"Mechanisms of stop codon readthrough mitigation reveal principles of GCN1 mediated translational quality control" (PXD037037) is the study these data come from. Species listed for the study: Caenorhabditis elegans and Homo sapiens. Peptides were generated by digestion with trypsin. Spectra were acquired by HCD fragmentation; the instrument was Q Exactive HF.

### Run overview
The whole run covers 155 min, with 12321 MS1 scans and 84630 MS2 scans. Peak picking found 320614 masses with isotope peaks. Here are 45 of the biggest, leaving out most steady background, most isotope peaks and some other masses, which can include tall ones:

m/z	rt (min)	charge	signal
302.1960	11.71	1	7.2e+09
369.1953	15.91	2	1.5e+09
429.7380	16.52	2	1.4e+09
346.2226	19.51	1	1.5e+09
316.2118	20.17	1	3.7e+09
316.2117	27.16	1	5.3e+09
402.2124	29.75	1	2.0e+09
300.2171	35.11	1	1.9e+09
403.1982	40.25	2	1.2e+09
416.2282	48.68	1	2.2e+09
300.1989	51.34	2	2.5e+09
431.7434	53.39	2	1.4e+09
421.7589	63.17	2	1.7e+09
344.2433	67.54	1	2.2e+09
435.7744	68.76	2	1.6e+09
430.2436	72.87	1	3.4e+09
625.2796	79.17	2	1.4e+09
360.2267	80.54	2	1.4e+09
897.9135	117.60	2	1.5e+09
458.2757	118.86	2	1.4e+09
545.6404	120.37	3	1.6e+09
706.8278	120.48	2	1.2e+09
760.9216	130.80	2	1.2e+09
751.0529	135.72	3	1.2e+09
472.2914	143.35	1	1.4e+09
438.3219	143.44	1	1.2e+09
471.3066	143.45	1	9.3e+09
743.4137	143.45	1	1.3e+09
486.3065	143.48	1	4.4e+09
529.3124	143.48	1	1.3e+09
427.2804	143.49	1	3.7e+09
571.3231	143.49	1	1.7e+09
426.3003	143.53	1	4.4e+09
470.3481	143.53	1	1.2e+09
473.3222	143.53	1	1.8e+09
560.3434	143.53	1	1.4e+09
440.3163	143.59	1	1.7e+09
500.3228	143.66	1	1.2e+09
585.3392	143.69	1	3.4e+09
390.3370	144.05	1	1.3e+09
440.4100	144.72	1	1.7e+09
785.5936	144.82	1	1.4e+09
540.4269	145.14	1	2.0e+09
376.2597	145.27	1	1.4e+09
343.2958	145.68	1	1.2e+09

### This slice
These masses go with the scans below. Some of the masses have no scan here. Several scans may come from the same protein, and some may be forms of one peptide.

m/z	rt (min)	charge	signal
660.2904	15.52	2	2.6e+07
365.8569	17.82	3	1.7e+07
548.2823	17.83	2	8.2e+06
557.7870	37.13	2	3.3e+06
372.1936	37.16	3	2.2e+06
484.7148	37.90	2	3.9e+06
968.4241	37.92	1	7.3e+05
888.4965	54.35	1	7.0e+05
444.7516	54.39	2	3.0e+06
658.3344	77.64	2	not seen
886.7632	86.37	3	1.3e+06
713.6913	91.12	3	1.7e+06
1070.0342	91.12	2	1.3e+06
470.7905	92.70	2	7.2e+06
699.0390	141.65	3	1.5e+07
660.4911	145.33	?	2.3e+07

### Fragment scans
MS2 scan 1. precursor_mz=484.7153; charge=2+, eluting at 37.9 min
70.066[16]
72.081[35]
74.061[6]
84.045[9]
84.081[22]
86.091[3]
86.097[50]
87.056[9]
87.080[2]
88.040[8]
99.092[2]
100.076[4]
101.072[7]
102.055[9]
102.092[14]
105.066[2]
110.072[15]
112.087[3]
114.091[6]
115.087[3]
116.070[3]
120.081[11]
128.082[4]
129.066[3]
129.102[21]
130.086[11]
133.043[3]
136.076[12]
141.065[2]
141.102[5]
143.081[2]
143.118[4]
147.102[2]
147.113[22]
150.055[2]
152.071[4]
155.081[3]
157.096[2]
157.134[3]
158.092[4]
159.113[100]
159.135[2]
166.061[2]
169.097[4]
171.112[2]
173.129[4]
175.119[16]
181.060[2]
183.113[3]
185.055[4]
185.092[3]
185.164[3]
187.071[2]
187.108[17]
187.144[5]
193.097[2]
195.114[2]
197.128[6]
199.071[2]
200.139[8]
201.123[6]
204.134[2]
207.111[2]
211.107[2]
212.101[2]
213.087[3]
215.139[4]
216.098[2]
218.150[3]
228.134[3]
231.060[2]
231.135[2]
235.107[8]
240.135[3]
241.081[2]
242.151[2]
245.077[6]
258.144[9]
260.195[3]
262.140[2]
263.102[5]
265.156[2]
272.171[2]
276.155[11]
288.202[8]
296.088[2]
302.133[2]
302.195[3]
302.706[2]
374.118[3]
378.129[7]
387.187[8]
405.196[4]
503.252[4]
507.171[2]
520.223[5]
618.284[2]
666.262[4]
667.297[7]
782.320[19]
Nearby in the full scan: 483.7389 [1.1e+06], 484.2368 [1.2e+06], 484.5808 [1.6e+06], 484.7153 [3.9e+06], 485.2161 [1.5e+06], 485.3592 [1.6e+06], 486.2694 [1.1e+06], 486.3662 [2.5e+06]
Top hit: SVDFDEEK, 0.99
From: Alpha-mannosidase (aman-2, Q2PJ74)
Peak labels: 147.113 -> y1 +K, 276.155 -> y2 +E, 405.196 -> y3 +E, 520.223 -> y4 +D, 667.297 -> y5 +F, 782.320 -> y6 +D, 187.108 -> b2 +SV, 302.133 -> b3 +D, 129.102 -> y1-18, 130.086 -> y1-17, 258.144 -> y2-18, 387.187 -> y3-18, 169.097 -> b2-18, 159.113 -> a2, 374.118 -> int. DEE, 378.129 -> int. DFD, 507.171 -> int. DFDE, 72.081 -> immonium V, 84.045 -> immonium E-18, 84.081 -> immonium K-17, 88.040 -> immonium D, 102.055 -> immonium E, 120.081 -> immonium F

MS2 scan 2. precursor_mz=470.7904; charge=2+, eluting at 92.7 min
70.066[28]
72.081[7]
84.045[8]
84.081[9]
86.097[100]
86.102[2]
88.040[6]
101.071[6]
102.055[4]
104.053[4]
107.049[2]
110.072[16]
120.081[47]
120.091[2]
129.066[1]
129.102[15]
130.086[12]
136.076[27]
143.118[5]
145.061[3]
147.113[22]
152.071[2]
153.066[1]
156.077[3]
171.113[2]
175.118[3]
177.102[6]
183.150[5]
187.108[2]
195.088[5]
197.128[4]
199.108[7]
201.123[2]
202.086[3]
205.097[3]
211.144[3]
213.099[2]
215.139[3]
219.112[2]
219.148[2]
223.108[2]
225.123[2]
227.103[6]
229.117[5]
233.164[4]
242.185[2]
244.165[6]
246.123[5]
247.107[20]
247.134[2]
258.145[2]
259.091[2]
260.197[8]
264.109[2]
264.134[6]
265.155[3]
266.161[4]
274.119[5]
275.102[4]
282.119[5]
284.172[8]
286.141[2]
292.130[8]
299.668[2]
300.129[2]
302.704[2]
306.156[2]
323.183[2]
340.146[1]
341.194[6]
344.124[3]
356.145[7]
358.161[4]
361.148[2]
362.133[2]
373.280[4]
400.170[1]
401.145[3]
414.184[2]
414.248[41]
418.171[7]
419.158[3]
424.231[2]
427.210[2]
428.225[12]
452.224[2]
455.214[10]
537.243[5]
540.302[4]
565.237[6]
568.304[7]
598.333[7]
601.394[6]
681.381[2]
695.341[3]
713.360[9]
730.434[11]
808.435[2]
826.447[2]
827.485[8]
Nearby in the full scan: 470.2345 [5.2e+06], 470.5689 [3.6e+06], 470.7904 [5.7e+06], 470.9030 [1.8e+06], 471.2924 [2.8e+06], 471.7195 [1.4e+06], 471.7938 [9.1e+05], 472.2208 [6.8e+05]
Top hit: LPEEVLLK, 0.99
From: Probable phosphoserine aminotransferase (F26H9.5, P91856)
Peak labels: 147.113 -> y1 +K, 260.197 -> y2 +L, 373.280 -> y3 +L, 601.394 -> y5 +EV, 730.434 -> y6 +E, 827.485 -> y7 +P, 414.248 -> y7^2+, 211.144 -> b2 +LP, 568.304 -> b5 +EEV, 681.381 -> b6 +L, 129.102 -> y1-18, 130.086 -> y1-17, 242.185 -> y2-18, 183.150 -> a2, 540.302 -> a5, 356.145 -> int. PEE, 358.161 -> int. EEV, 455.214 -> int. PEEV, 70.066 -> immonium P, 72.081 -> immonium V, 84.045 -> immonium E-18, 84.081 -> immonium K-17, 86.097 -> immonium L/I, 102.055 -> immonium E

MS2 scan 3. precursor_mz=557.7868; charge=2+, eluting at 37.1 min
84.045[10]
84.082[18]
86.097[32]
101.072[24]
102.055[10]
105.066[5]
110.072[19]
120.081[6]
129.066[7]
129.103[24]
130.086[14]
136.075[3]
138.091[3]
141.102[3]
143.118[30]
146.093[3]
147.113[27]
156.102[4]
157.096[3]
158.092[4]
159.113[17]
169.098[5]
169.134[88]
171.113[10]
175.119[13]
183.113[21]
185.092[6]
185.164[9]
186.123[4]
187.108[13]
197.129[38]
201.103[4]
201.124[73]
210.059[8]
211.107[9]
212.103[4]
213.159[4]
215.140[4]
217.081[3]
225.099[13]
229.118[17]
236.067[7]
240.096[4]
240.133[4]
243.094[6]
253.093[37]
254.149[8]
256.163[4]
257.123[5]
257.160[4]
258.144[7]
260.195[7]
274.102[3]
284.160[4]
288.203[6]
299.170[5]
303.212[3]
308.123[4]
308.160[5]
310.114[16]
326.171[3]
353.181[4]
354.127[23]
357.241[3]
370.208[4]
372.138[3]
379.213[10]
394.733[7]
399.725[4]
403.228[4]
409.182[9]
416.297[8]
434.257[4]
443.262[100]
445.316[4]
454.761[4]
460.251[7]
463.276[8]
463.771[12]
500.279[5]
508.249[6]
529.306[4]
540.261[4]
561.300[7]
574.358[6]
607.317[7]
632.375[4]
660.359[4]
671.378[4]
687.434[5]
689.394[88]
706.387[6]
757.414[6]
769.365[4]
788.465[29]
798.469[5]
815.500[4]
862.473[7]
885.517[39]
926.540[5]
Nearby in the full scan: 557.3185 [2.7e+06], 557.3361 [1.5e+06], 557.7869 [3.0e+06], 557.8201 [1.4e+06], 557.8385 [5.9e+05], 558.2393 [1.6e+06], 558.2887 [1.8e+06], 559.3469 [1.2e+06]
Top hit: DHGVVFGGAQK, 0.99
From: Probable phosphoserine aminotransferase (F26H9.5, P91856)
Peak labels: 147.113 -> y1 +K, 403.228 -> y4 +GAQ, 460.251 -> y5 +G, 607.317 -> y6 +F, 706.387 -> y7 +V, 862.473 -> y9 +GV, 500.279 -> y10^2+ +H, 253.093 -> b2 +DH, 310.114 -> b3 +G, 409.182 -> b4 +V, 508.249 -> b5 +V, 769.365 -> b8 +FGG, 129.103 -> y1-18, 130.086 -> y1-17, 257.160 -> y2-18, 258.144 -> y2-17, 225.099 -> a2, 84.045 -> immonium Q-17, 84.082 -> immonium K-17, 101.072 -> immonium Q, 110.072 -> immonium H, 120.081 -> immonium F

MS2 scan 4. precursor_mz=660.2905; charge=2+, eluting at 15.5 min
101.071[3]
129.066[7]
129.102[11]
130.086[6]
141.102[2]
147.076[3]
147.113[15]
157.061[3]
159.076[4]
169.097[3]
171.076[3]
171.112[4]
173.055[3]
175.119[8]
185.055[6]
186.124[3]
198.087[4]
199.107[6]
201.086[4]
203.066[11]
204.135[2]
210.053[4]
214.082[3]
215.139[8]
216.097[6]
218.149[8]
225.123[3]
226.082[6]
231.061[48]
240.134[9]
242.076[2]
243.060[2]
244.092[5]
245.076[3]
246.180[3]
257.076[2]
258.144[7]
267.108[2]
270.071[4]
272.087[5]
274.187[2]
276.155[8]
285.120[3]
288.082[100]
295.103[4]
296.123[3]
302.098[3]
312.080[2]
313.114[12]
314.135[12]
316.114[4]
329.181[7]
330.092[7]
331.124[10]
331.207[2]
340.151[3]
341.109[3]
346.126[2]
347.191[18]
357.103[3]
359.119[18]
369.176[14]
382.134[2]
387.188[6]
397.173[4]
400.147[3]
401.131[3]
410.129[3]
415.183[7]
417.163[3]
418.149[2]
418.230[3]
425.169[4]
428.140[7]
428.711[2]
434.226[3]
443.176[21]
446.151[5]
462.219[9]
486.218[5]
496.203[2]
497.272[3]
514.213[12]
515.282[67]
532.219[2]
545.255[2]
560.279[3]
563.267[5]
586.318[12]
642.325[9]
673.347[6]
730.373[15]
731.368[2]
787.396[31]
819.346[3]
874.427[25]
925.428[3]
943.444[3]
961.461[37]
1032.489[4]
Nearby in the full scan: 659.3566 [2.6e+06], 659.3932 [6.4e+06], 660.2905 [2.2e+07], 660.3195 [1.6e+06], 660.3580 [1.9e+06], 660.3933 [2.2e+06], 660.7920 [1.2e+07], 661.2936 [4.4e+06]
Top hit: DDGASSGGSAPAAEK, 0.99
From: Dihydrolipoyllysine-residue acetyltransferase component of pyruvate dehydrogenase complex, mitochondrial (dlat-1, Q19749)
Peak labels: 147.113 -> y1 +K, 276.155 -> y2 +E, 347.191 -> y3 +A, 418.230 -> y4 +A, 515.282 -> y5 +P, 586.318 -> y6 +A, 673.347 -> y7 +S, 730.373 -> y8 +G, 787.396 -> y9 +G, 874.427 -> y10 +S, 961.461 -> y11 +S, 1032.489 -> y12 +A, 231.061 -> b2 +DD, 288.082 -> b3 +G, 359.119 -> b4 +A, 446.151 -> b5 +S, 129.102 -> y1-18, 130.086 -> y1-17, 258.144 -> y2-18, 329.181 -> y3-18, 497.272 -> y5-18, 428.711 -> y10-18^2+, 943.444 -> y11-18, 270.071 -> b3-18, 341.109 -> b4-18, 428.140 -> b5-18, 203.066 -> a2, 331.124 -> a4, 101.071 -> int. GA-28, 129.066 -> int. GA, 141.102 -> int. AP-28, 159.076 -> int. AS, 169.097 -> int. AP, 173.055 -> int. DG, 198.087 -> int. GAS-18, 201.086 -> int. AE, 216.097 -> int. GAS, 240.134 -> int. APA, 244.092 -> int. DGA, 369.176 -> int. PAAE

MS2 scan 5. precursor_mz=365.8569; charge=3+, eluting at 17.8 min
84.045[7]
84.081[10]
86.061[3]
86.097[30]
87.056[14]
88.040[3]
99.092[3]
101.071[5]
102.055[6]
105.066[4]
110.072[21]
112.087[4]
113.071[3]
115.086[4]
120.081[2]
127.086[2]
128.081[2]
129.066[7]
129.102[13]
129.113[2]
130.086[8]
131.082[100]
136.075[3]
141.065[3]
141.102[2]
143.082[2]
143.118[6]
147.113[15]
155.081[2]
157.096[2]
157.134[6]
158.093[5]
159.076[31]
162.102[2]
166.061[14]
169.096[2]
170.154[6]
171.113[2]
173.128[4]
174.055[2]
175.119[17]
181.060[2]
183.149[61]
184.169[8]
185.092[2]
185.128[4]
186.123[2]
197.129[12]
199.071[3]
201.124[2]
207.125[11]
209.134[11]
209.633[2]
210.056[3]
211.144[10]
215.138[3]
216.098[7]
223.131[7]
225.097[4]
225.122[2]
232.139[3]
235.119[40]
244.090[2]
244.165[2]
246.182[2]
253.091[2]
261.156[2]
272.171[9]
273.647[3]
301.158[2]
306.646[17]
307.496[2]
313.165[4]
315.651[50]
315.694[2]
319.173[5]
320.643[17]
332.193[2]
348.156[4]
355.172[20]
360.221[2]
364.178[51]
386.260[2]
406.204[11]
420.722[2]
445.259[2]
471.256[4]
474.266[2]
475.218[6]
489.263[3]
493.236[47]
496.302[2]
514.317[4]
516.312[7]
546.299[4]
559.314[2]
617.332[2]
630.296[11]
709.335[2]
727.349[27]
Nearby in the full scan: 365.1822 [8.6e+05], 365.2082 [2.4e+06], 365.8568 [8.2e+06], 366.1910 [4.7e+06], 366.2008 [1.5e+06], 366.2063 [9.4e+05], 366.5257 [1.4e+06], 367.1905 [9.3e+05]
Top hit: SAPIPHSSSGR, 0.99
From: Dihydrolipoyllysine-residue acetyltransferase component of pyruvate dehydrogenase complex, mitochondrial (dlat-1, Q19749)
Peak labels: 175.119 -> y1 +R, 232.139 -> y2 +G, 319.173 -> y3 +S, 406.204 -> y4 +S, 493.236 -> y5 +S, 630.296 -> y6 +H, 315.651 -> y6^2+, 727.349 -> y7 +P, 364.178 -> y7^2+, 420.722 -> y8^2+ +I, 313.165 -> y9^3+ +P, 159.076 -> b2 +SA, 158.093 -> y1-17, 306.646 -> y6-18^2+, 709.335 -> y7-18, 355.172 -> y7-18^2+, 141.065 -> b2-18, 131.082 -> a2, 141.102 -> int. AP-28, 169.096 -> int. AP, 183.149 -> int. PI-28, 207.125 -> int. PH-28, 211.144 -> int. PI, 225.097 -> int. HS, 235.119 -> int. PH, 445.259 -> int. PIPH, 86.097 -> immonium L/I, 110.072 -> immonium H, 112.087 -> immonium R-17, 129.113 -> immonium R

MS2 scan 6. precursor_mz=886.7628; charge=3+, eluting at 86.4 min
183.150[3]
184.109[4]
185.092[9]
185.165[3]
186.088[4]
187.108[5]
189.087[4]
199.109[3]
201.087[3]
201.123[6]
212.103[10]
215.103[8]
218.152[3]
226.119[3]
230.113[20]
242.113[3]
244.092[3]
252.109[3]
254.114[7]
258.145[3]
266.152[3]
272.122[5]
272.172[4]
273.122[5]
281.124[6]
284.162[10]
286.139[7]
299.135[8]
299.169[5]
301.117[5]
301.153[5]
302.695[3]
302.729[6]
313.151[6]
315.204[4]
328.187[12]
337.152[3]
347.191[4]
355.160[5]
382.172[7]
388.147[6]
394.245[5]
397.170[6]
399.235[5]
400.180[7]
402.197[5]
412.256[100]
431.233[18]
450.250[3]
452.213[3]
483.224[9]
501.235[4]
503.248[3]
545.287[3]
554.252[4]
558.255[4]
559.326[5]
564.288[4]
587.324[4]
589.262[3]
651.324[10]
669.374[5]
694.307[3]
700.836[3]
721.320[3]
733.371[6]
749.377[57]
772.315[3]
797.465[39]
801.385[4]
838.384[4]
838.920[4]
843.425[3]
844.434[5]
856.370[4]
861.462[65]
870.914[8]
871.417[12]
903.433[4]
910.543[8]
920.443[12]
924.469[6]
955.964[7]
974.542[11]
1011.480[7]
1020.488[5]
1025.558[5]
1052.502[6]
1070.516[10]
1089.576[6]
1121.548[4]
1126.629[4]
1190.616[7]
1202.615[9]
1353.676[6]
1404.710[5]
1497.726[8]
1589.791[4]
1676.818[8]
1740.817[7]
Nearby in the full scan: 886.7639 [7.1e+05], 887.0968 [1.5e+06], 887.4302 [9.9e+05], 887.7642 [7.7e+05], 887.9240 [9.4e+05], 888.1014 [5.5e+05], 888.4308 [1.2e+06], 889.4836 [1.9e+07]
Top hit: GATSTTTQAVSGQDYTDIPLSNM(ox)RK, 0.99
From: Dihydrolipoyllysine-residue acetyltransferase component of pyruvate dehydrogenase complex, mitochondrial (dlat-1, Q19749)
Peak labels: 450.250 -> y3 +M(ox)RK, 564.288 -> y4 +N, 651.324 -> y5 +S, 861.462 -> y7 +PL, 431.233 -> y7^2+, 974.542 -> y8 +I, 1089.576 -> y9 +D, 545.287 -> y9^2+, 1190.616 -> y10 +T, 1353.676 -> y11 +Y, 1740.817 -> y15, 870.914 -> y15^2+, 920.443 -> y16^2+ +V, 955.964 -> y17^2+ +A, 1070.516 -> y19^2+ +TQ, 230.113 -> b3 +GAT, 587.324 -> y5-64, 797.465 -> y7-64, 844.434 -> y7-17, 399.235 -> y7-64^2+, 910.543 -> y8-64, 1404.710 -> y12-64, 1589.791 -> y14-64, 1676.818 -> y15-64, 1011.480 -> y18-17^2+, 212.103 -> b3-18, 299.135 -> b4-18, 400.180 -> b5-18, 501.235 -> b6-18, 258.145 -> int. AVS, 299.169 -> int. QAV, 301.153 -> int. TQA, 388.147 -> int. SGQD, 402.197 -> int. TTQA, 871.417 -> y15^2+ M+1

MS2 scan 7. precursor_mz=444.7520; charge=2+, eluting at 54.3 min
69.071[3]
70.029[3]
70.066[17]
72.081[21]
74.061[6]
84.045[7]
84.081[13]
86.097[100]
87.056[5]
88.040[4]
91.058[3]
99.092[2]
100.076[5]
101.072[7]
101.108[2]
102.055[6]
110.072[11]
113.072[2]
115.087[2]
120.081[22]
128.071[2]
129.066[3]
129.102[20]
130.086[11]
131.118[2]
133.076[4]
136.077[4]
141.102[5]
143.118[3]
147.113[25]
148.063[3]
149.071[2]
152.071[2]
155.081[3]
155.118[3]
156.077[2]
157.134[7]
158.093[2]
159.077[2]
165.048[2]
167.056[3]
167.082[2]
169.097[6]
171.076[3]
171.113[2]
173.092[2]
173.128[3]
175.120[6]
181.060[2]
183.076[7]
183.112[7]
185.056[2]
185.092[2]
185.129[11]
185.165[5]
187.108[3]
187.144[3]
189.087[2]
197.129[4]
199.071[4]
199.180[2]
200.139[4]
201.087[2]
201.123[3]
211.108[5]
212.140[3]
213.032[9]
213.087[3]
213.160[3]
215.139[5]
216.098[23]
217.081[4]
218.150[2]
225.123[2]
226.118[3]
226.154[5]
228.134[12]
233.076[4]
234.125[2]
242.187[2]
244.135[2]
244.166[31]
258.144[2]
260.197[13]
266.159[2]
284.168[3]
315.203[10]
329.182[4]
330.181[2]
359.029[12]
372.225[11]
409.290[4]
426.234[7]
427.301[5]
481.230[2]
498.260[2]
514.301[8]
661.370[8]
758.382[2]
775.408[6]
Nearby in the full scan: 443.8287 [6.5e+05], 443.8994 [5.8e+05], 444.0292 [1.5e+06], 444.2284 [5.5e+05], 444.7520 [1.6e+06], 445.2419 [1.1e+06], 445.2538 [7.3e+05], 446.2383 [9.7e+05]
Top hit: INFAAGPAK, 0.99
From: Probable phosphoserine aminotransferase (F26H9.5, P91856)
Peak labels: 147.113 -> y1 +K, 218.150 -> y2 +A, 315.203 -> y3 +P, 372.225 -> y4 +G, 514.301 -> y6 +AA, 661.370 -> y7 +F, 775.408 -> y8 +N, 228.134 -> b2 +IN, 129.102 -> y1-18, 130.086 -> y1-17, 201.123 -> y2-17, 426.234 -> y5-17, 758.382 -> y8-17, 211.108 -> b2-17, 200.139 -> a2, 226.118 -> int. AGP, 70.066 -> immonium P, 84.081 -> immonium K-17, 86.097 -> immonium L/I, 87.056 -> immonium N, 101.108 -> immonium K, 120.081 -> immonium F

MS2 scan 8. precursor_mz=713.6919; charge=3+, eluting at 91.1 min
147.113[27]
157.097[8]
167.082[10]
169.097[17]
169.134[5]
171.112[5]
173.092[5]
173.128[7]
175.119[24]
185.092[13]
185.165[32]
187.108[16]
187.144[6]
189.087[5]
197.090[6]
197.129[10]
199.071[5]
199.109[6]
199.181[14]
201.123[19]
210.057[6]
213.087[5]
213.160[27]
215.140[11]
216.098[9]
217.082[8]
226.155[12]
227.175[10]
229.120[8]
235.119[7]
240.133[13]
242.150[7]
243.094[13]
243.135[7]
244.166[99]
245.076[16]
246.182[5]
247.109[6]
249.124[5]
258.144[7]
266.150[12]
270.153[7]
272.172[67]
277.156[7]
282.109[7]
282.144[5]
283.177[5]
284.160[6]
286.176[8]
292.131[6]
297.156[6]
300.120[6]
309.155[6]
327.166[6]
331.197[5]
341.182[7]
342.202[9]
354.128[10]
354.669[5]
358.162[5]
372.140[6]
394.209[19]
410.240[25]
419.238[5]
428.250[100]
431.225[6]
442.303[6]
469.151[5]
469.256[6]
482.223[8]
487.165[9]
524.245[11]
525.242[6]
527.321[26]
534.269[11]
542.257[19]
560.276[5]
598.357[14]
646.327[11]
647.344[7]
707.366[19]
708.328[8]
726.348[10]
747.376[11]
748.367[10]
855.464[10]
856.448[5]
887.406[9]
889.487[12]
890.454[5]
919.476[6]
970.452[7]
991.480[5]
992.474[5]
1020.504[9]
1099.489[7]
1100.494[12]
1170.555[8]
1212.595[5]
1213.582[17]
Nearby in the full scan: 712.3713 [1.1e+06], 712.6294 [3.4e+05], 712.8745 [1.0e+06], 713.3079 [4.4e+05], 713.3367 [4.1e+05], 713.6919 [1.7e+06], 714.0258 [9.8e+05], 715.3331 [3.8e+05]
Top hit: PAASSQPSPPAQMYQAPSVPK, 0.99
From: Dihydrolipoyllysine-residue acetyltransferase component of pyruvate dehydrogenase complex, mitochondrial (dlat-1, Q19749)
Peak labels: 147.113 -> y1 +K, 244.166 -> y2 +P, 527.321 -> y5 +PSV, 598.357 -> y6 +A, 889.487 -> y8 +YQ, 1020.504 -> y9 +M, 707.366 -> y13^2+, 169.097 -> b2 +PA, 240.133 -> b3 +A, 327.166 -> b4 +S, 542.257 -> b6 +SQ, 726.348 -> b8 +PS, 991.480 -> b11 +PPA, 226.155 -> y2-18, 309.155 -> b4-18, 524.245 -> b6-18, 708.328 -> b8-18, 266.150 -> int. PPA, 282.144 -> int. PSP, 284.160 -> int. PSV, 297.156 -> int. PAQ, 394.209 -> int. PPAQ

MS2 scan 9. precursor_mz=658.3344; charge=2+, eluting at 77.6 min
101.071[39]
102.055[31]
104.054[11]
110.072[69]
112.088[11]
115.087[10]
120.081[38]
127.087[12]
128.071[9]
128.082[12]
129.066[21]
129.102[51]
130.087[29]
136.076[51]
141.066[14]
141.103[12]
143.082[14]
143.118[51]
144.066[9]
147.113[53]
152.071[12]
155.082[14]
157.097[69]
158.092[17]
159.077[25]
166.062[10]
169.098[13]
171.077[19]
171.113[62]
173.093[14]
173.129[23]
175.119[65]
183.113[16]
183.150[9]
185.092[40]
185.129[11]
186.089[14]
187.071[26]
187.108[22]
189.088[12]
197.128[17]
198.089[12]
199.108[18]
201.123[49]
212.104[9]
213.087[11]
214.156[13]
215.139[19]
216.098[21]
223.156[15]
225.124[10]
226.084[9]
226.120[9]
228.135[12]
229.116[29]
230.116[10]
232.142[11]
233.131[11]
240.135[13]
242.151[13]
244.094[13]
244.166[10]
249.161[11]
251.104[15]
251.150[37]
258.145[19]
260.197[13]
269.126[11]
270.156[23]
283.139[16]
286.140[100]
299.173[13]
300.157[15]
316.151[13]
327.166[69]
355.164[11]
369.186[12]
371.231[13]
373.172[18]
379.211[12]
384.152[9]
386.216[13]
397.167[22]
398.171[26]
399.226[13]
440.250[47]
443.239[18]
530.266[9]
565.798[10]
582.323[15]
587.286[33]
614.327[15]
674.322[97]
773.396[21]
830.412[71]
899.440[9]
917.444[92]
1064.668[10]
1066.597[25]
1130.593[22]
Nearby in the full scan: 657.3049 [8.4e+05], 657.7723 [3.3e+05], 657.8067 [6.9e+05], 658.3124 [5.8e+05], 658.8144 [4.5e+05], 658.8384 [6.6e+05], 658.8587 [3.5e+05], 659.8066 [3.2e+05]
Top hit: GLDLSGVSGSGPGGR, 0.99
From: Dihydrolipoyllysine-residue acetyltransferase component of pyruvate dehydrogenase complex, mitochondrial (dlat-1, Q19749)
Peak labels: 175.119 -> y1 +R, 232.142 -> y2 +G, 386.216 -> y4 +PG, 443.239 -> y5 +G, 530.266 -> y6 +S, 587.286 -> y7 +G, 674.322 -> y8 +S, 773.396 -> y9 +V, 830.412 -> y10 +G, 917.444 -> y11 +S, 171.113 -> b2 +GL, 286.140 -> b3 +D, 399.226 -> b4 +L, 158.092 -> y1-17, 369.186 -> y4-17, 899.440 -> y11-18, 143.118 -> a2, 258.145 -> a3, 371.231 -> a4, 212.104 -> int. GPG, 269.126 -> int. GPGG, 316.151 -> int. DLS, 373.172 -> int. DLSG, 112.088 -> immonium R-17

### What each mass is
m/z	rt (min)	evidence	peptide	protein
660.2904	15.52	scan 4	DDGASSGGSAPAAEK	dlat-1
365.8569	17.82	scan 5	SAPIPHSSSGR	dlat-1
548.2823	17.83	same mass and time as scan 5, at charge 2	SAPIPHSSSGR	dlat-1
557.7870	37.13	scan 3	DHGVVFGGAQK	F26H9.5
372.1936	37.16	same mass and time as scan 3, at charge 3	DHGVVFGGAQK	F26H9.5
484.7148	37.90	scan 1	SVDFDEEK	aman-2
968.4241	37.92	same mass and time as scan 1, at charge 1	SVDFDEEK	aman-2
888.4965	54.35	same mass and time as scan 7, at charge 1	INFAAGPAK	F26H9.5
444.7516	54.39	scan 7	INFAAGPAK	F26H9.5
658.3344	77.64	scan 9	GLDLSGVSGSGPGGR	dlat-1
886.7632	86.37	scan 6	GATSTTTQAVSGQDYTDIPLSNM(ox)RK	dlat-1
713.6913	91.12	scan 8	PAASSQPSPPAQMYQAPSVPK	dlat-1
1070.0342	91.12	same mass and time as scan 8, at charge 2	PAASSQPSPPAQMYQAPSVPK	dlat-1
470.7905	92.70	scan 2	LPEEVLLK	F26H9.5
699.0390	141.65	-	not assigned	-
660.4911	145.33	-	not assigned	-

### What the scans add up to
- Scans 2, 3 and 7: 3 peptides of Probable phosphoserine aminotransferase (F26H9.5, P91856). These scans cover residues 8-24 and 189-199 of its 370 residues.
- Scans 4, 5, 6, 8 and 9: 5 peptides of Dihydrolipoyllysine-residue acetyltransferase component of pyruvate dehydrogenase complex, mitochondrial (dlat-1, Q19749). These scans cover residues 167-181, 188-219, 234-248 and 261-285 of its 507 residues.